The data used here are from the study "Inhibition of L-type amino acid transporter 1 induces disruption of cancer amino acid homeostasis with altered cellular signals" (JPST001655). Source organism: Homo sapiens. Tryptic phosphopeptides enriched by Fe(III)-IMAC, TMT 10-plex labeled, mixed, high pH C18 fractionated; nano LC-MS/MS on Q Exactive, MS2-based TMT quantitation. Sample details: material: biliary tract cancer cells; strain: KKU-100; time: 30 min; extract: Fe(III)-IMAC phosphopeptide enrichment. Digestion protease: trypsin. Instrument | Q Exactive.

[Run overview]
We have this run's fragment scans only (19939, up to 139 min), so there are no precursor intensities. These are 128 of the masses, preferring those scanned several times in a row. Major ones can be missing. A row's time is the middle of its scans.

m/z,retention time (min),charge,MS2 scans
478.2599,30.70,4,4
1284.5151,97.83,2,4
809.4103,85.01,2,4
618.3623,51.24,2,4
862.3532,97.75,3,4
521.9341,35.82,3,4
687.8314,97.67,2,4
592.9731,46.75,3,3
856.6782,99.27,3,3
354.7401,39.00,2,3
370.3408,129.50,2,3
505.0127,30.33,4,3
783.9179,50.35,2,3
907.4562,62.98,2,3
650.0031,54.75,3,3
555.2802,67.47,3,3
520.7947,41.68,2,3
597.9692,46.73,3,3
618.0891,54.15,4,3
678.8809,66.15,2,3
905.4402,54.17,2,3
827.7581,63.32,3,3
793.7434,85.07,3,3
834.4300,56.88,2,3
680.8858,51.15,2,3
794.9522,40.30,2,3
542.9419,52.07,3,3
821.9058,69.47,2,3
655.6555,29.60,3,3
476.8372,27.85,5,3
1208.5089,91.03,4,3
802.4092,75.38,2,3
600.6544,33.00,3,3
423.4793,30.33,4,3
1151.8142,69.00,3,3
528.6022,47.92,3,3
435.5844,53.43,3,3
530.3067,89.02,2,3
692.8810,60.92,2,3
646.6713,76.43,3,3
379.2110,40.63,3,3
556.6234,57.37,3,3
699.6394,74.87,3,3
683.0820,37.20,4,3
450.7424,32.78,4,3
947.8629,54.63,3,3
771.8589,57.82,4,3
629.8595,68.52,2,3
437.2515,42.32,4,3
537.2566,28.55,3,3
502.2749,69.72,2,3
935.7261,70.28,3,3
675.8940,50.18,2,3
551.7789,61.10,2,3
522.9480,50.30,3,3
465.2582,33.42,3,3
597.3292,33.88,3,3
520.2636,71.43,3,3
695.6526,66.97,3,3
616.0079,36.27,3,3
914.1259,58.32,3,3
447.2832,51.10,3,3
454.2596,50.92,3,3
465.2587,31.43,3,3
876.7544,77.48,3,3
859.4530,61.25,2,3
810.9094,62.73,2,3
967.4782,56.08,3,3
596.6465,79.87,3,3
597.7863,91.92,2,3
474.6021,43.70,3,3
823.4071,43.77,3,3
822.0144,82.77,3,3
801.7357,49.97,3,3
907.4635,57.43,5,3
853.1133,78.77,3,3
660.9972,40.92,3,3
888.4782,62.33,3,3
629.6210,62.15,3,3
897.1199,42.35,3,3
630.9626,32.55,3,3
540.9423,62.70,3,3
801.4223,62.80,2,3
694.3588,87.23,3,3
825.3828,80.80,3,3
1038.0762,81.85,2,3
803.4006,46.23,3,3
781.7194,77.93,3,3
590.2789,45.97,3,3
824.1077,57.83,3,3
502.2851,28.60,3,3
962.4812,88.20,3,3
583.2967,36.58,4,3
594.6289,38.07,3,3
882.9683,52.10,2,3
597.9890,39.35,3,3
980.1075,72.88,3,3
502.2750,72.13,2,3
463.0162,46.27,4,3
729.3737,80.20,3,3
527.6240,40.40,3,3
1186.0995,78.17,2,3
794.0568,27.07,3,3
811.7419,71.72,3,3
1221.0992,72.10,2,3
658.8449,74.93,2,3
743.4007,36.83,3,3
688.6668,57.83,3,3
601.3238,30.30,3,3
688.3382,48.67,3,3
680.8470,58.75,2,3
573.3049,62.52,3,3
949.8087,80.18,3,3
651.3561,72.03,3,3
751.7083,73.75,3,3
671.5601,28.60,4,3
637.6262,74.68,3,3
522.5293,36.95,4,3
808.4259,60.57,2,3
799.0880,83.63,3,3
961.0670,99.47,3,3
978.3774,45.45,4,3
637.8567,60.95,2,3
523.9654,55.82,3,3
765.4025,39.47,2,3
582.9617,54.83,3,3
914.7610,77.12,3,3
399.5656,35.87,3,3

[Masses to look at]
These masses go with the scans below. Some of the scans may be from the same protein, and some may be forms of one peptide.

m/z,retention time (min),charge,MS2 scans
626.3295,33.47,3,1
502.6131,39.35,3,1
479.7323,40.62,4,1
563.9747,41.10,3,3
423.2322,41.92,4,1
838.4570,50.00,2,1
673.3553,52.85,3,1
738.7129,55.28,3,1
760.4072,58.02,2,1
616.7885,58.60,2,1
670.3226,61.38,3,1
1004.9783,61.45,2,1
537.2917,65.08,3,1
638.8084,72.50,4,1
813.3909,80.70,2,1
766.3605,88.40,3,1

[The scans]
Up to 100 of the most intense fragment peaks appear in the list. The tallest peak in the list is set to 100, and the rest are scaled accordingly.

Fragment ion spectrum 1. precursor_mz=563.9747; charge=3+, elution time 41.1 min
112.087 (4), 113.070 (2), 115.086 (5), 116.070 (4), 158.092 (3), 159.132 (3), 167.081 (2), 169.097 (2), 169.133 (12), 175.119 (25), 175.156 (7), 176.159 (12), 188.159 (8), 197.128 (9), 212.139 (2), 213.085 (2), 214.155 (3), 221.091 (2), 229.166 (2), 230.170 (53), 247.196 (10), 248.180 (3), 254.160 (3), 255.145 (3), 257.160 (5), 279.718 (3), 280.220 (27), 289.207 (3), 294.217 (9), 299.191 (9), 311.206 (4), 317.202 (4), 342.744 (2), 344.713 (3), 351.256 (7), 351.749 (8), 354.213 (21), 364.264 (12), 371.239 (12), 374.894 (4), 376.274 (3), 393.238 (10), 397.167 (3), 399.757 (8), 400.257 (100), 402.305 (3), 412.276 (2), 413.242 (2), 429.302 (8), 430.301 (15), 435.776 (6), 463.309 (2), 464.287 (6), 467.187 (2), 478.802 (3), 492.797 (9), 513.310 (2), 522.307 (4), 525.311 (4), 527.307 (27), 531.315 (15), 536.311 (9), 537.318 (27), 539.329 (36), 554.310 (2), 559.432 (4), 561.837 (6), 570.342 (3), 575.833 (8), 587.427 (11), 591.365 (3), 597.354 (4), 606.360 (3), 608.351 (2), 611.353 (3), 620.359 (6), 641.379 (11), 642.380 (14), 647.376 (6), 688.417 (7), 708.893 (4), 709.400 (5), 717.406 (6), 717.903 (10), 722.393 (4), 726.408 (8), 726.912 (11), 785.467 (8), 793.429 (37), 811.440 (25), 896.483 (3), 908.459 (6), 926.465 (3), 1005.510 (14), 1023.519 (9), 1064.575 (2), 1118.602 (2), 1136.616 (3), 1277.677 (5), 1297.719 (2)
Matches:
1) [TMT6plex]-S[Phospho]PGTPRPPGASK[TMT6plex] [90%]
Peak annotations:
cleaved tag	230.17
p-98(3+)	531.32
y6(2+)	393.24
y6	785.47
y5	688.42
y11(2+)	647.38
immonium R-17	112.09
y1	376.27
y4	591.37
b1	397.17
y5(2+)	344.71
y9(2+)	570.34
y2	463.31
b4-98	554.31

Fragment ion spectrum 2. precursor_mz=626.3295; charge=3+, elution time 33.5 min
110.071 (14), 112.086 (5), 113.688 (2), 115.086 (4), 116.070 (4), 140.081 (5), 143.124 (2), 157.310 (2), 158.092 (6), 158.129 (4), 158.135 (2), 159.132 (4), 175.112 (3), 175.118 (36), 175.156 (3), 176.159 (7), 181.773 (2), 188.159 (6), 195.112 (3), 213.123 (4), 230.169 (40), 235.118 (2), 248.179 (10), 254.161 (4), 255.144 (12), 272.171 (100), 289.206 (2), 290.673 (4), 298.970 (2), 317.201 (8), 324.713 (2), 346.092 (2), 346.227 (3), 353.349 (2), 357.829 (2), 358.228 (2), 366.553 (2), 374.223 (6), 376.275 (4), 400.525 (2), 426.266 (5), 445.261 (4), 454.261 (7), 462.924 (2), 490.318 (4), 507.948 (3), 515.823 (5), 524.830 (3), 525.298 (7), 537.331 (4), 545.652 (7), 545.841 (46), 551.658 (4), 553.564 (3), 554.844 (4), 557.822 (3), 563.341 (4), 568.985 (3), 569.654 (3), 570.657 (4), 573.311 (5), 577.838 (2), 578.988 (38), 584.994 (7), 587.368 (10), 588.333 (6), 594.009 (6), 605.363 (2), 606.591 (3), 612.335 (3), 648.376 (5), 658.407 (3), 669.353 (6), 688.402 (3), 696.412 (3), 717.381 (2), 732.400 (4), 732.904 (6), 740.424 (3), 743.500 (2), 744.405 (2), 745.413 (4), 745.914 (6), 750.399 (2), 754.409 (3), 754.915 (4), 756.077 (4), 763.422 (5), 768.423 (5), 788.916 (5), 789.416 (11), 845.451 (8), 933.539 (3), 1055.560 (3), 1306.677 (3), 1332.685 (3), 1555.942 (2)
Matches:
1) [TMT6plex]-SHASGVK[TMT6plex]TS[Phospho]PDPR [80%]
2) [TMT6plex]-SHASGVK[TMT6plex]T[Phospho]SPDPR [20%]
The site of the modification is ambiguous.
Peak annotations for the leading candidate:
y2	272.17
cleaved tag	230.17
y1	175.12
immonium H	110.07
y2-17	255.14
b1	317.20
b2	454.26
b3	525.30
b5	669.35
y1-17	158.09
immonium R-17	112.09
b9-98(2+)	648.38
a2	426.27
b6	768.42
y2-18	254.16
b7(2+)	563.34
b11-98(2+) iso1	754.92
b11-98(2+)	754.41
a6	740.42
b4	612.34
b6-18	750.40
a1	289.21

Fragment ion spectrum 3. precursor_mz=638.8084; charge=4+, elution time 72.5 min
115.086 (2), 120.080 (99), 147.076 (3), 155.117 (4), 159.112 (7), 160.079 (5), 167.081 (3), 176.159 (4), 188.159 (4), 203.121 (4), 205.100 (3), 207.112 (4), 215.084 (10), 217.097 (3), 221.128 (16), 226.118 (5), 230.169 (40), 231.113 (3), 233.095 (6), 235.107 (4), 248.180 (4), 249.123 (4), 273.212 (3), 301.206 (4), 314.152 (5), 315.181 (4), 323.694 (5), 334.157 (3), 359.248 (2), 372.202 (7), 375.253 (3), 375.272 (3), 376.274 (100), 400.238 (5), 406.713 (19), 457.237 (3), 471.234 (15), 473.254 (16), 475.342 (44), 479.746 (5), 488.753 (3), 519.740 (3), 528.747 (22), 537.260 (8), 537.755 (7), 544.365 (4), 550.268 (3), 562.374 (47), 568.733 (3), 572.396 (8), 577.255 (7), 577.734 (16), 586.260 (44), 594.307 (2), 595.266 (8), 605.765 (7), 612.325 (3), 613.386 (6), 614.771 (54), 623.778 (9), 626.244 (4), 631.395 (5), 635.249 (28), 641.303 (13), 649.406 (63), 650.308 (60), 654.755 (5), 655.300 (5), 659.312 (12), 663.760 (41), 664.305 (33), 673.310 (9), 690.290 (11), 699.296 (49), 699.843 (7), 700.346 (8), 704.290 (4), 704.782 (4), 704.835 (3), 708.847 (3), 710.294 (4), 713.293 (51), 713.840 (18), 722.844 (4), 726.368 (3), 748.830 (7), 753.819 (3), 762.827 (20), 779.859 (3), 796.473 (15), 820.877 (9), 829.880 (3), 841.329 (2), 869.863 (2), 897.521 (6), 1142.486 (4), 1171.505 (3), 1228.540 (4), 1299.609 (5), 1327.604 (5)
Matches:
1) [TMT6plex]-AGDRNS[Phospho]EDDGVVMTFSSVK[TMT6plex] [99%]
Peak annotations:
y1	376.27
immonium F	120.08
y4	649.41
b10-98(2+)	614.77
b11(2+)	713.29
y3	562.37
b9-98(2+)	586.26
y2	475.34
b10(2+)	663.76
cleaved tag	230.17
b11-98(2+)	664.31
b9(2+)	635.25
b8-98(2+)	528.75
b12(2+)	762.83
b6-98(2+)	406.71
b12-98(2+)	713.84
b8(2+)	577.73
b3	473.25
int. TF-28	221.13
b7-98(2+)	471.23
y5	796.47
int. MT-18	215.08
b5(2+)	372.20
int. MT	233.10
y6	897.52
b11-98	1327.60
y4-18	631.40
b10-18(2+)	654.76
b1	301.21
b4(2+)	315.18
b9-18(2+)	626.24
int. VM-28	203.12
b11-18(2+)	704.29
b11-17(2+)	704.78
b10-98	1228.54
int. TF	249.12
y3-18	544.37
int. FS-28	207.11
int. FS	235.11
int. VM	231.11
b14-98(2+)	829.88
b5-17	726.37
b12-18(2+)	753.82
int. FS-18	217.10
int. MT-28	205.10
b8-18(2+)	568.73
b9-98	1171.51
a1	273.21
b4-17	612.33
y1-17	359.25
b14-18(2+)	869.86

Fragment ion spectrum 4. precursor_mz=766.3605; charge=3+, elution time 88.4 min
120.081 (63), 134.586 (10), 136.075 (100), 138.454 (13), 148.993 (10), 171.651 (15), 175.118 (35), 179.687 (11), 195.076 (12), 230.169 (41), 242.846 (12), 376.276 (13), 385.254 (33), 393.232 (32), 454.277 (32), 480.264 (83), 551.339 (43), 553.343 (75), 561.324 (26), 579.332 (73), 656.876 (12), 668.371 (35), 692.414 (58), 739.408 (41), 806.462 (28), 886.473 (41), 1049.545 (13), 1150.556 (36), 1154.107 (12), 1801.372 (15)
Matches:
1) [TMT6plex]-YSVLNNDDYFADVS[Phospho]PLR [99%]
Peak annotations:
immonium Y	136.08
b2	480.26
y5-98	553.34
b3	579.33
immonium F	120.08
b4	692.41
a3	551.34
cleaved tag	230.17
y7-98	739.41
y8-98	886.47
b8	1150.56
y6-98	668.37
y1	175.12
y3	385.25
b1	393.23
y4-98	454.28
b5	806.46
b3-18	561.32
y9-98	1049.55

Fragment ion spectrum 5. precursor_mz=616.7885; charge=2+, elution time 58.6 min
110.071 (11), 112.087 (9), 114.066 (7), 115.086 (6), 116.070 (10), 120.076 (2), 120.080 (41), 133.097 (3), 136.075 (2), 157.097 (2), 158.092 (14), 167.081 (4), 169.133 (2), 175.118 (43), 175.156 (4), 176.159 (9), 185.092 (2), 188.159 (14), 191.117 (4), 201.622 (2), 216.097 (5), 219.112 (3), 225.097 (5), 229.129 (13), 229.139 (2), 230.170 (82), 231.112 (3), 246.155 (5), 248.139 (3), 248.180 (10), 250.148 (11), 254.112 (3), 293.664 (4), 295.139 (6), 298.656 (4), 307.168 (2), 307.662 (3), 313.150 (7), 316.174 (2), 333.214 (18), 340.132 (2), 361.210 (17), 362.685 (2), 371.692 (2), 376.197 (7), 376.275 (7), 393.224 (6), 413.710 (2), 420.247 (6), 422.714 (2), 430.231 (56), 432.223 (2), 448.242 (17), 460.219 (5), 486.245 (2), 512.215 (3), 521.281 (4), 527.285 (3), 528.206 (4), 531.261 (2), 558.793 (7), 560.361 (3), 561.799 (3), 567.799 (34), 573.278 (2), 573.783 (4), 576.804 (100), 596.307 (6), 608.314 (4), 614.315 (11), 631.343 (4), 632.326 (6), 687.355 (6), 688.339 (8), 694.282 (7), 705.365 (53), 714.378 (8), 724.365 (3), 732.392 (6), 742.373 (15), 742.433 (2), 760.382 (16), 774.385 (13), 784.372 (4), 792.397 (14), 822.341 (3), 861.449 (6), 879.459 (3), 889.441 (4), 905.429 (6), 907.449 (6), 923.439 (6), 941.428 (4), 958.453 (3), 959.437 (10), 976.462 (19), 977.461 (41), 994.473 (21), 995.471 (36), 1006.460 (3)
Matches:
1) [TMT6plex]-MS[Phospho]PSQFAR [99%]
Peak annotations:
cleaved tag	230.17
b2-98	430.23
y6	705.37
y1	175.12
immonium F	120.08
p-98(2+)	567.80
a1	333.21
b1	361.21
b5-98	742.37
y1-17	158.09
y7-98	774.39
y2-17	229.13
b4-98	614.32
immonium R-17	112.09
y6-17	688.34
int. PSQ	313.15
y3-17	376.20
b4-18	694.28
y6-18	687.36
y3	393.22
int. PSQ-18	295.14
int. PSQF	460.22
y2	246.16
b6-98	889.44
y5	608.31
y4	521.28
b2	528.21
b3-98	527.29
b5-18	822.34

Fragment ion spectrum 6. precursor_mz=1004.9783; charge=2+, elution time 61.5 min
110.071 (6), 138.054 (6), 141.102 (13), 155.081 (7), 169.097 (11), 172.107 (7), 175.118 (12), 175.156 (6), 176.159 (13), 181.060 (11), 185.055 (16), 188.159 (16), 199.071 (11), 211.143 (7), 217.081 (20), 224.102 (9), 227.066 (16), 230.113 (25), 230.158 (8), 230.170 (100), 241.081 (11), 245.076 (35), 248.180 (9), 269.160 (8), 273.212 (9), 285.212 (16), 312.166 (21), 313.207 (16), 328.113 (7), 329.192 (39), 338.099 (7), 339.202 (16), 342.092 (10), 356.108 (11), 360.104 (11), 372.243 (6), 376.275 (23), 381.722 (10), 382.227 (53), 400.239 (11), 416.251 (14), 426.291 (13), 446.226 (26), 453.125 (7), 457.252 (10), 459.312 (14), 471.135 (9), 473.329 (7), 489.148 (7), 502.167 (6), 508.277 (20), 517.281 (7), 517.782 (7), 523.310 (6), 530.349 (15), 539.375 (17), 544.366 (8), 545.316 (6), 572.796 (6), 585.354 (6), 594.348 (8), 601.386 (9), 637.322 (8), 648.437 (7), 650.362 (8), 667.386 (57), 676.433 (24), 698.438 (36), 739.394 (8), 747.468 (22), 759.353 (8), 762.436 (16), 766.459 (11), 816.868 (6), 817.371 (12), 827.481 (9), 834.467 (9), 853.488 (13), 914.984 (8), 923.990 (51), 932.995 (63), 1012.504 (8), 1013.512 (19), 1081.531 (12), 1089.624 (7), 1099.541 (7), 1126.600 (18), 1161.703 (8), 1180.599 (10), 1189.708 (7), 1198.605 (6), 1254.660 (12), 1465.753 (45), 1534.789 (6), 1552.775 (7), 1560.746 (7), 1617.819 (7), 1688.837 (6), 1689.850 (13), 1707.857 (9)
Matches:
1) [TMT6plex]-M[Oxidation]S[Phospho]PNQLC[Carbamidomethyl]SVPLQPGR [99%]
Peak annotations:
cleaved tag	230.17
y6	667.39
y13	1465.75
y3	329.19
b2-98	446.23
y3-17	312.17
y9	1013.51
y10	1126.60
int. PLQ	339.20
y8	853.49
y1	175.12
y11	1254.66
y7	766.46
y4	457.25
y6-17	650.36

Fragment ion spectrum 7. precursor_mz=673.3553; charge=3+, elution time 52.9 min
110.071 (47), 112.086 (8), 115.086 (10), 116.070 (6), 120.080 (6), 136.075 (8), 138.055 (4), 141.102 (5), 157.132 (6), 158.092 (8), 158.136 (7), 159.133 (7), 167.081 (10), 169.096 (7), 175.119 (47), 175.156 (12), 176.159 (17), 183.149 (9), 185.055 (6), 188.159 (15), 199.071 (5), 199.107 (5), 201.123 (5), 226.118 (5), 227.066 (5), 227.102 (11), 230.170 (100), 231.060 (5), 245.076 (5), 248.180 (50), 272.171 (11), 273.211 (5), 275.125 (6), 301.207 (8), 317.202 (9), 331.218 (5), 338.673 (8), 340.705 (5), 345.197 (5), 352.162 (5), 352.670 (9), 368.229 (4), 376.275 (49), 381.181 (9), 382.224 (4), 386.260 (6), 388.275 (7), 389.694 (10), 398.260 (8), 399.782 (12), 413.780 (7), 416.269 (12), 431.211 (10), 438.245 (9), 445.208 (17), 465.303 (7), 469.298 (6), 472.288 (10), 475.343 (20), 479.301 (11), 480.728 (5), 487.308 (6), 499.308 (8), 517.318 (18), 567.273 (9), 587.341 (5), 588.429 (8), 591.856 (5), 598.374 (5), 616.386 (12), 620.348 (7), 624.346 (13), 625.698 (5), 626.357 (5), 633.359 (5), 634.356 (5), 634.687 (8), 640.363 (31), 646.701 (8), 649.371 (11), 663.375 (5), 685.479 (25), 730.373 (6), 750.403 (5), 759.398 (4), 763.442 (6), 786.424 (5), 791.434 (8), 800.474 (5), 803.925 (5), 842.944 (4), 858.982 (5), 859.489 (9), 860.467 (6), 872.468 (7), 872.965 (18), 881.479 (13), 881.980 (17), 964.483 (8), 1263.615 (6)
Matches:
1) [TMT6plex]-S[Phospho]VAHGQAPEM[Oxidation]PLVK[TMT6plex] [99%]
Peak annotations:
cleaved tag	230.17
y1	376.28
immonium H	110.07
y4	685.48
y2	475.34
b6(2+)	445.21
b5(2+)	381.18
b3	567.27
b4(2+)	352.67
b2-98	398.26
b6-98	791.43
y3	588.43
y9-18(2+)	620.35
b3-98	469.30
b5-98	663.38
b7(2+)	480.73

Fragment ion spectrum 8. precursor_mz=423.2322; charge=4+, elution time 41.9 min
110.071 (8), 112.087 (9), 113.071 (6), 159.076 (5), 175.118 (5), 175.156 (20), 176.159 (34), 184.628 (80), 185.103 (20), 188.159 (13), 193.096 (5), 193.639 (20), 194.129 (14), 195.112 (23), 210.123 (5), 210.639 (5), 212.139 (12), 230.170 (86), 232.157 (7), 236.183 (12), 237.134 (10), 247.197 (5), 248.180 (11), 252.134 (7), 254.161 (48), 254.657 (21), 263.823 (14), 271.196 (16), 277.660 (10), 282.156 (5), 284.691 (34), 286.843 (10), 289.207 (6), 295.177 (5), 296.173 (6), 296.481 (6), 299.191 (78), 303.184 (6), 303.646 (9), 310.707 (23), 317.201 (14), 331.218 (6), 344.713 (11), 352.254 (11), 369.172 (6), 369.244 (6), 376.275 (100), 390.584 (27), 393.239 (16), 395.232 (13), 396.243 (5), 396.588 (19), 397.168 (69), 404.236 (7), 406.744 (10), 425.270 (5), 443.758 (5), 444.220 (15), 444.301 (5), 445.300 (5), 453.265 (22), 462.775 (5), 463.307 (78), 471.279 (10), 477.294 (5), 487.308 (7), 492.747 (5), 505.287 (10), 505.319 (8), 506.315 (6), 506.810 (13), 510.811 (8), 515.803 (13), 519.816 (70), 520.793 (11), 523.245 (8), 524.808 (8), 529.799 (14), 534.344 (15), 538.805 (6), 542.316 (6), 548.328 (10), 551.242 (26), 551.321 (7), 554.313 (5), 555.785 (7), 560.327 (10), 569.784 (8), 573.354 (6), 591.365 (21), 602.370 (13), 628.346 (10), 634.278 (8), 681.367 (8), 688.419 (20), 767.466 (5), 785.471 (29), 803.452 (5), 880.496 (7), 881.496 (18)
The same neutral mass as scan 1, in a different charge state. Recurring here: that scan's b1, y1, y2, y4, y5, y5(2+), y6 and y6(2+).
Matches:
1) [TMT6plex]-S[Phospho]PGTPRPPGASK[TMT6plex] [99%]
Peak annotations:
y1	376.28
cleaved tag	230.17
y2	463.31
y8(2+)	519.82
b1	397.17
y6	785.47
b3	551.24
b3-98	453.27
y4	591.37
y5	688.42
y6(2+)	393.24
b6-18(2+)	444.22
y3	534.34
b9-98(2+)	529.80
y5(2+)	344.71
int. PRPPG	505.29
immonium R-17	112.09
y8-18(2+)	510.81
b9-18(2+)	569.78
b4-18	634.28
a3	523.25
b6-98(2+)	404.24
y2(2+)	232.16
int. PPG	252.13
y4-18	573.35
a1	369.17
y6-18	767.47
b4-98	554.31
b7-18(2+)	492.75
y2-18	445.30
y7-17(2+)	462.78
b2-98	396.24

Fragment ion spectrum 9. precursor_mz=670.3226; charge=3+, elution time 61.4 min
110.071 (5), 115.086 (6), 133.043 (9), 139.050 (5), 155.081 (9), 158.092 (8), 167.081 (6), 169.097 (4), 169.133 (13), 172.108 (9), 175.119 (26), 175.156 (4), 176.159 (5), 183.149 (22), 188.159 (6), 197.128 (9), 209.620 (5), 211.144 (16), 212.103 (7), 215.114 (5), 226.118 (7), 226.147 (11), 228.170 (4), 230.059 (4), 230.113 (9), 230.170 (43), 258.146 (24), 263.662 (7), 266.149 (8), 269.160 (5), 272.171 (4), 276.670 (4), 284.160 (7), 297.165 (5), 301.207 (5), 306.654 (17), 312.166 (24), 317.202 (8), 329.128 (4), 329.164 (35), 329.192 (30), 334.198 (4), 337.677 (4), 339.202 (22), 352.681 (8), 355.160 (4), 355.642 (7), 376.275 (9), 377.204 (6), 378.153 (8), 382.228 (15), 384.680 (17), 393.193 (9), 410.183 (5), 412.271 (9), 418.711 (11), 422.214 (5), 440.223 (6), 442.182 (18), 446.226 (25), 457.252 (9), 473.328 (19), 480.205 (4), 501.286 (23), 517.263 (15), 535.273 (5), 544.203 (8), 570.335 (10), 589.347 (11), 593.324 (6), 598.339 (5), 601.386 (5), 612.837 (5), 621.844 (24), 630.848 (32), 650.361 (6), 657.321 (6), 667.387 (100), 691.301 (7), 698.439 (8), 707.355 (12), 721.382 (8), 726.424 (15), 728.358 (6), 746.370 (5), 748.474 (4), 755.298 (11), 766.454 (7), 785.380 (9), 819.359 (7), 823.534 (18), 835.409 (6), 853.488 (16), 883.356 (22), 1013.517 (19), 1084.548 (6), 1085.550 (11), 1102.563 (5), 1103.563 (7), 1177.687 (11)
The same neutral mass as scan 6, in a different charge state and at about the same time. The peaks in common include that scan's y1, y3, y4, y6, y7, y8 and y9.
Matches:
1) [TMT6plex]-M[Oxidation]S[Phospho]PNQLC[Carbamidomethyl]SVPLQPGR [99%]
Peak annotations:
y6	667.39
cleaved tag	230.17
y3	329.19
y1	175.12
b2-98	446.23
y3-17	312.17
int. PLQ	339.20
b5	883.36
y9	1013.52
y8	853.49
b4	755.30
y5	570.34
immonium C(cam)	133.04
y4	457.25
b5-98	785.38
y1-17	158.09
int. SVP-18	266.15
b2	544.20
b5-64	819.36
b4-64	691.30
int. SVP	284.16
y7	766.45
y6-17	650.36
b1	377.20
y4-17	440.22
b4-98	657.32
y2-17	215.11
y6(2+)	334.20
b2-64	480.21

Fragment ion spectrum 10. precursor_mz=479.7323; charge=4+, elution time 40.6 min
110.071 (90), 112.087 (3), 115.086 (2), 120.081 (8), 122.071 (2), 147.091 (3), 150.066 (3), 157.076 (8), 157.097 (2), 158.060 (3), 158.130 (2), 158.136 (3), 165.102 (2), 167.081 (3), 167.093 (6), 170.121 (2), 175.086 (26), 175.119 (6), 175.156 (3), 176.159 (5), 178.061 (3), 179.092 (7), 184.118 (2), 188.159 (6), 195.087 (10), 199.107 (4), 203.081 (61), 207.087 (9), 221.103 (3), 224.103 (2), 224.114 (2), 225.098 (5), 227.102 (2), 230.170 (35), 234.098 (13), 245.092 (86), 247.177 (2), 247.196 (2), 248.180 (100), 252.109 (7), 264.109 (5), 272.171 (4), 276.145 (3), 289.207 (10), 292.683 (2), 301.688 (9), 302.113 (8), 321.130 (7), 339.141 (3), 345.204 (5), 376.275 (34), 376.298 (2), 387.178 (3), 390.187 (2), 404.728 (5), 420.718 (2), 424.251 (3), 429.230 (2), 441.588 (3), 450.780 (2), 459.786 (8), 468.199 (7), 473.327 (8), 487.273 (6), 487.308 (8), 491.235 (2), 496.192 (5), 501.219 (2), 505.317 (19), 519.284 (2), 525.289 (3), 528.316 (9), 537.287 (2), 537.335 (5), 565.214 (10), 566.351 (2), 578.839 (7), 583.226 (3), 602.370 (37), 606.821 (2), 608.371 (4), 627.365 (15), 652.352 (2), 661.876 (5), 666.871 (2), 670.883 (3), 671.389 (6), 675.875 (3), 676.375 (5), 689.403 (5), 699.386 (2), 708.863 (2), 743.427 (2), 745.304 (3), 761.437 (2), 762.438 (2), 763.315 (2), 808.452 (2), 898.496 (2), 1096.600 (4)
Matches: not identified

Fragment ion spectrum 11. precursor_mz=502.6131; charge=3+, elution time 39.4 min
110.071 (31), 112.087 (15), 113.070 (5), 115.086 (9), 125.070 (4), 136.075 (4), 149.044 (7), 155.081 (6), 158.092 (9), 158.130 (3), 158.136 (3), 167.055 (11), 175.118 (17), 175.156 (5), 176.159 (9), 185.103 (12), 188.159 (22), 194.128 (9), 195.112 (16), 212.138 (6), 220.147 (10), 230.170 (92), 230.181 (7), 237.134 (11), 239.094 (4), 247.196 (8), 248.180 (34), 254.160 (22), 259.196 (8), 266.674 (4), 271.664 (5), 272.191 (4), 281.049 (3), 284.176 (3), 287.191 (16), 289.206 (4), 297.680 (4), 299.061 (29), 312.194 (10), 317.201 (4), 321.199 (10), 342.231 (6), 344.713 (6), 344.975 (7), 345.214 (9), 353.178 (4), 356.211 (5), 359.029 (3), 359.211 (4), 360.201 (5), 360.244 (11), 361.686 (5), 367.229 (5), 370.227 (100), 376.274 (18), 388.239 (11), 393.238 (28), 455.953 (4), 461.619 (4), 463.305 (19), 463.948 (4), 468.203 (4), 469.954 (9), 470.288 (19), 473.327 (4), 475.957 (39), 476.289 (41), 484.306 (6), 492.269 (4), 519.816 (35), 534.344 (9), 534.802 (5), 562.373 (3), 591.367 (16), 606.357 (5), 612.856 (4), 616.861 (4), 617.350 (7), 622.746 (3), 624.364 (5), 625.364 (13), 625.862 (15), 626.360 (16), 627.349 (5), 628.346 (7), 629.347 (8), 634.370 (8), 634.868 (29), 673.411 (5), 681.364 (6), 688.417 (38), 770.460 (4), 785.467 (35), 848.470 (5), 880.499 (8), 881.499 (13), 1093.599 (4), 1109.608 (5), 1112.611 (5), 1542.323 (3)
Compared with scan 8, this peptide measures about 184.08 Da lighter. Recurring here: that scan's y2, y3, y4, y5, y5(2+), y6, y6(2+) and y8(2+).
Matches:
1) [TMT6plex]-GT[Phospho]PRPPGASK[TMT6plex] [99%]
Peak annotations:
b2-98	370.23
cleaved tag	230.17
y5	688.42
y6	785.47
y8(2+)	519.82
y6(2+)	393.24
y2	463.31
y1	376.27
b1	287.19
y4	591.37
immonium R-17	112.09
b4-98(2+)	312.19
y3	534.34
p-98(3+)	469.95
a1	259.20
y5(2+)	344.71
b2	468.20

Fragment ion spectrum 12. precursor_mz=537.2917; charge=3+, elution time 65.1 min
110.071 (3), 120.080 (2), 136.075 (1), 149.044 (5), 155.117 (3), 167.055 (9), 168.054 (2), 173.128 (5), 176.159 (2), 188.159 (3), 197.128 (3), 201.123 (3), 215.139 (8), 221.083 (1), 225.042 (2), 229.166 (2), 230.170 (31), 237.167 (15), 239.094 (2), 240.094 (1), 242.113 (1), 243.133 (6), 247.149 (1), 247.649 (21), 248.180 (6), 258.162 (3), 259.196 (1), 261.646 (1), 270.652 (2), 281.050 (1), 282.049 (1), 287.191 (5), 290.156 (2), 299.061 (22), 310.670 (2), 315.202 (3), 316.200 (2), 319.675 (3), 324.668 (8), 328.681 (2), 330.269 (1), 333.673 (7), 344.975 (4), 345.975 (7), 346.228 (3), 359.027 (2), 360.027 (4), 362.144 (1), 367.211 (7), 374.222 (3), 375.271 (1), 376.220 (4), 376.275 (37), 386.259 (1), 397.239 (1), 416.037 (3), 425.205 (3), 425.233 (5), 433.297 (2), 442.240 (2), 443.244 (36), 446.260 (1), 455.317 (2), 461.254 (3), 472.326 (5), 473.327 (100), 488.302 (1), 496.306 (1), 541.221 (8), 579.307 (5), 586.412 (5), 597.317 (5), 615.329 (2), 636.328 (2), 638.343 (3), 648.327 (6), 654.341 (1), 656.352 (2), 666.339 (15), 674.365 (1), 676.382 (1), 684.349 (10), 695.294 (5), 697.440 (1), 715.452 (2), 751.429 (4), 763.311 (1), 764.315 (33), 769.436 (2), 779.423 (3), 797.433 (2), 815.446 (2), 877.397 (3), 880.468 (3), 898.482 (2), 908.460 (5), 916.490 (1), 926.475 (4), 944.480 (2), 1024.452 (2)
Matches:
1) [TMT6plex]-GSS[Phospho]PGSLEIPK[TMT6plex] [98%]
Peak annotations:
y2	473.33
y1	376.28
b3-98	443.24
b6-18	764.32
cleaved tag	230.17
y2(2+)	237.17
b6-98	684.35
b3	541.22
int. LE-28	215.14
int. LE	243.13
b5	695.29
int. SL-28	173.13
b5-98	597.32
b1	287.19
y3	586.41
b8-98	926.48
b2	374.22
int. SL	201.12
b7-18	877.40
a2	346.23
b7-98	797.43
b8	1024.45
y4	715.45
y2-18	455.32
y4-18	697.44
a1	259.20
int. PGS	242.11

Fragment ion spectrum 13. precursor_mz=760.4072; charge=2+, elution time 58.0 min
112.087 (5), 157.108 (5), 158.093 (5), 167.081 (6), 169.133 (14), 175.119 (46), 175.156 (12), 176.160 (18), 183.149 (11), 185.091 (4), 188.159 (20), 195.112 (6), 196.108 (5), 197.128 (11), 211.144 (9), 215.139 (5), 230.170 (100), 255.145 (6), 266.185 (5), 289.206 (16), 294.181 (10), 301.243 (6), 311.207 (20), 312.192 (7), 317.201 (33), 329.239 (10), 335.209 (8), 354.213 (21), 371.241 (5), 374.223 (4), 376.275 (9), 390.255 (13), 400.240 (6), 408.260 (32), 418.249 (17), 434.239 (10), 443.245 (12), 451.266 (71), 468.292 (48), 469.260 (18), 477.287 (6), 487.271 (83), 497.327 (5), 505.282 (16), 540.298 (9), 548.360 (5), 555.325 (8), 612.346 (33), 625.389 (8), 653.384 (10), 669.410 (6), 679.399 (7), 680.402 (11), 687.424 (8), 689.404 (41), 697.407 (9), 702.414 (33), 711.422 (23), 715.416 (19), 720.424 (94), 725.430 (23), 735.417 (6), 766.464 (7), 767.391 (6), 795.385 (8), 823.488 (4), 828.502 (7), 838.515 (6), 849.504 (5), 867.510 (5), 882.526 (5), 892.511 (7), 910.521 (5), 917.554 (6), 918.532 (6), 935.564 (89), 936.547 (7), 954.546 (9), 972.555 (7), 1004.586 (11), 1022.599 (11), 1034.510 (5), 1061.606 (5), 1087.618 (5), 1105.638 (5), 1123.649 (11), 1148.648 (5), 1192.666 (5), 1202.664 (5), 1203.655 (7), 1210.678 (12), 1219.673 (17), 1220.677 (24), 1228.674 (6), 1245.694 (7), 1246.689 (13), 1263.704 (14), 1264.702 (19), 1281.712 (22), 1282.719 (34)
Matches:
1) [TMT6plex]-STS[Phospho]PIIGSPPVR [95%]
Peak annotations:
cleaved tag	230.17
y9	935.56
b3-98	487.27
y4-17	451.27
y4	468.29
y1	175.12
b1	317.20
y6	612.35
p-98(2+)	711.42
y7	725.43
y3-17	354.21
b2	418.25
a1	289.21
a2	390.26
y10-98	1004.59
int. PPV	294.18
b5-98	697.41
b8-98	954.55
y5	555.33
b5	795.39
b2-18	400.24
y8	838.52
y9-18	917.55
a5	767.39
y9-17	918.53
b10-98	1148.65
y11-98	1105.64
b8-18	1034.51
y1-17	158.09
y1-18	157.11
b7-98	867.51
y3	371.24
immonium R-17	112.09

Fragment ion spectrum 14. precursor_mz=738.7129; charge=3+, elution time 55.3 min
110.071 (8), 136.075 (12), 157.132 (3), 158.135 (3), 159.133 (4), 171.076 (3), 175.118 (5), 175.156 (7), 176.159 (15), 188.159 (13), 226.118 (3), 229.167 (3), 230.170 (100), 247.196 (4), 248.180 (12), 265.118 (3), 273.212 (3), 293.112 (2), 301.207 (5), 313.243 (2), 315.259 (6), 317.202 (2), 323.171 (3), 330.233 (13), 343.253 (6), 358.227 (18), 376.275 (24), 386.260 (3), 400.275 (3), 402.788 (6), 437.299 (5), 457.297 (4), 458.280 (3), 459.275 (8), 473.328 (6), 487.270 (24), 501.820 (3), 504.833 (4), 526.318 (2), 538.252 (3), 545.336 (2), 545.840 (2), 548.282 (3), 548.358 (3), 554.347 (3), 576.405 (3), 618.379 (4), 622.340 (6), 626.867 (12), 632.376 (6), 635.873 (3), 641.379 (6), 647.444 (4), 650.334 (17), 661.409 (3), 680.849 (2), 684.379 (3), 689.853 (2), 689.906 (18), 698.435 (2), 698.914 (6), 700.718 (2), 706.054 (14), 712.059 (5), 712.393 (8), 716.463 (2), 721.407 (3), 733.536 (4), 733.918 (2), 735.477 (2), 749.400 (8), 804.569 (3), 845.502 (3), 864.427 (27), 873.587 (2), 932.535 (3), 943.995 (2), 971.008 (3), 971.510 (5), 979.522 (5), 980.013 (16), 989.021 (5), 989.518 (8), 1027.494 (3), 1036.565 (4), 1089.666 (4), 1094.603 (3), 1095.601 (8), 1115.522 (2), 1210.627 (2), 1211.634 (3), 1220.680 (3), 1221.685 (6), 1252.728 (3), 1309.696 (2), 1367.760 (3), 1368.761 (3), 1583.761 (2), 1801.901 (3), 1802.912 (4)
Matches:
1) [TMT6plex]-QEYVDYSES[Phospho]AK[TMT6plex]K[TMT6plex] [99%]
Peak annotations:
cleaved tag	230.17
b5	864.43
b2	487.27
y1	376.28
b1	358.23
b3	650.33
p-98(3+)	706.05
a1	330.23
immonium Y	136.08
y7-98(2+)	626.87
a2	459.28
b4	749.40
a3	622.34
y3(2+)	402.79
y4-98(2+)	437.30
y6-98	1089.67
y2	733.54
y7-98	1252.73
y8-98(2+)	684.38
y8-98 iso1	1368.76
b6	1027.49
y3	804.57
y8-98	1367.76
a4	721.41
y5-98(2+)	501.82
y6-98(2+) iso1	545.84
y4-98	873.59
y6-98(2+)	545.34
y9-98(2+)	733.92

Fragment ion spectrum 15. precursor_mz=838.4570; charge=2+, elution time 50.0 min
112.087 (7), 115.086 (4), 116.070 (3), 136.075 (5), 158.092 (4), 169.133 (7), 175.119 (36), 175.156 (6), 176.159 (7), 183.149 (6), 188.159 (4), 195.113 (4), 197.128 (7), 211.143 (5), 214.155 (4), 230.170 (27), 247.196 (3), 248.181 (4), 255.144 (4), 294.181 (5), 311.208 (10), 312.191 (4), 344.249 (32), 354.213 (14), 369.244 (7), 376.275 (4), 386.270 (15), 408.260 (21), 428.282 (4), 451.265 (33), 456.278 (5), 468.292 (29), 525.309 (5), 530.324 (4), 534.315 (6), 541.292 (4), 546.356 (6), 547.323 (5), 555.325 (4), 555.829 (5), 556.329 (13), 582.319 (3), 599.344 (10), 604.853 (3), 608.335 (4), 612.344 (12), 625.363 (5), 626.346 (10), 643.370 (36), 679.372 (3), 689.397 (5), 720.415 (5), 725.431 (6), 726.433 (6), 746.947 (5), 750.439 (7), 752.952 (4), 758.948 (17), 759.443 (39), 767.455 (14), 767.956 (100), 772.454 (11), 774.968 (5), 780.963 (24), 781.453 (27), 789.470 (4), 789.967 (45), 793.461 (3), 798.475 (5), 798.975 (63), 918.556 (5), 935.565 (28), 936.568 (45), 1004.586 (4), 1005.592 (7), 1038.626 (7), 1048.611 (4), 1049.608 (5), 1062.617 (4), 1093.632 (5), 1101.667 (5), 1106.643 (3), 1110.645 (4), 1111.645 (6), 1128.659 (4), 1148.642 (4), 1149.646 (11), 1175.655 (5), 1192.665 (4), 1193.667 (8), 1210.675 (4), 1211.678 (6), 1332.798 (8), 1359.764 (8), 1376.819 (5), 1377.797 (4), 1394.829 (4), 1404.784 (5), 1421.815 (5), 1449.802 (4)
Against scan 13, this peptide measures about 156.10 Da heavier. Recurring here: scan 13's y1, y4, y5, y6, y7 and y9.
Matches:
1) [TMT6plex]-RSTS[Phospho]PIIGSPPVR [95%]
Peak annotations:
b4-98	643.37
y1	175.12
y4-17	451.27
y4	468.29
y9	935.57
cleaved tag	230.17
b1	386.27
y3-17	354.21
y6	612.34
immonium R-17	112.09
a3	546.36
b9-98 iso1	1111.65
y7	725.43
b2-17	456.28
int. PPV	294.18
b9-98(2+)	555.83
b9-98	1110.65
p-98(2+)	789.47
y1-17	158.09
y10-98	1004.59
y12-98	1192.67
y5	555.33

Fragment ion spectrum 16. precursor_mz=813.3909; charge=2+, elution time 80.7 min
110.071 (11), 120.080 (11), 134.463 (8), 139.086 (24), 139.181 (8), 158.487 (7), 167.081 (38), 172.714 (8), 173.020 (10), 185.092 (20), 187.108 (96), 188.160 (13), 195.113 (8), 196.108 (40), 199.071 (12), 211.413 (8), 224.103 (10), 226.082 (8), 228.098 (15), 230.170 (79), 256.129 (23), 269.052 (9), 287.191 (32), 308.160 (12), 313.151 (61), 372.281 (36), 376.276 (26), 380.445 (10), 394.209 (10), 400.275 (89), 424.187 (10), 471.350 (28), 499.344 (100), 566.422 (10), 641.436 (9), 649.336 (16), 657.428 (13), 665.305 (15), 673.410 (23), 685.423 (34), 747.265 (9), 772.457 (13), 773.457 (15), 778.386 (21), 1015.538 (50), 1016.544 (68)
Matches:
1) [TMT6plex]-GLVWSQDVTGS[Phospho]PA [95%]
Peak annotations:
b3	499.34
y2	187.11
b2	400.28
cleaved tag	230.17
y4-98	313.15
b7	1015.54
a2	372.28
b4	685.42
b1	287.19
a3	471.35
y3-98	256.13
a4	657.43
b5	772.46

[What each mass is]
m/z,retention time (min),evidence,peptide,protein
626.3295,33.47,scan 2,[TMT6plex]-SHASGVK[TMT6plex]TS[Phospho]PDPR (site uncertain),KNOP1
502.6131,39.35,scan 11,[TMT6plex]-GT[Phospho]PRPPGASK[TMT6plex],CCDC9
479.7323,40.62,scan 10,not assigned,-
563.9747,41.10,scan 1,[TMT6plex]-S[Phospho]PGTPRPPGASK[TMT6plex],CCDC9
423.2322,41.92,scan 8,[TMT6plex]-S[Phospho]PGTPRPPGASK[TMT6plex],CCDC9
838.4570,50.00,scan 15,[TMT6plex]-RSTS[Phospho]PIIGSPPVR,PATL1
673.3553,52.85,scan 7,[TMT6plex]-S[Phospho]VAHGQAPEM[Oxidation]PLVK[TMT6plex],KNOP1
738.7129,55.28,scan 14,[TMT6plex]-QEYVDYSES[Phospho]AK[TMT6plex]K[TMT6plex],DKC1
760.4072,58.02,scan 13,[TMT6plex]-STS[Phospho]PIIGSPPVR,PATL1
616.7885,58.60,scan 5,[TMT6plex]-MS[Phospho]PSQFAR,PATL1
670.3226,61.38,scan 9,[TMT6plex]-M[Oxidation]S[Phospho]PNQLC[Carbamidomethyl]SVPLQPGR,a variant or close relative of PATL1
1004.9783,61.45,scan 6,[TMT6plex]-M[Oxidation]S[Phospho]PNQLC[Carbamidomethyl]SVPLQPGR,a variant or close relative of PATL1
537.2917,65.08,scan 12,[TMT6plex]-GSS[Phospho]PGSLEIPK[TMT6plex],RALGAPA1
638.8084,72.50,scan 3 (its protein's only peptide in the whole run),[TMT6plex]-AGDRNS[Phospho]EDDGVVMTFSSVK[TMT6plex],AATF (rests on one peptide)
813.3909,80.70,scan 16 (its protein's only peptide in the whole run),[TMT6plex]-GLVWSQDVTGS[Phospho]PA,GLG1 (or a close relative) (rests on one peptide)
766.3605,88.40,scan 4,[TMT6plex]-YSVLNNDDYFADVS[Phospho]PLR,KNOP1

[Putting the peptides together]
- Scans 1, 8 and 11: 2 peptides of Coiled-coil domain-containing protein 9 (CCDC9, Q9Y3X0). These scans cover residues 80-91 of its 531 residues.
- Scans 2, 4 and 7: 3 peptides of Lysine-rich nucleolar protein 1 (KNOP1, Q1ED39). These scans cover residues 29-45, 52-65 and 124-136 of its 458 residues.
- Scans 5, 6, 9, 13 and 15: 4 peptides of Protein PAT1 homolog 1 (PATL1, Q86TB9) or of its close relatives.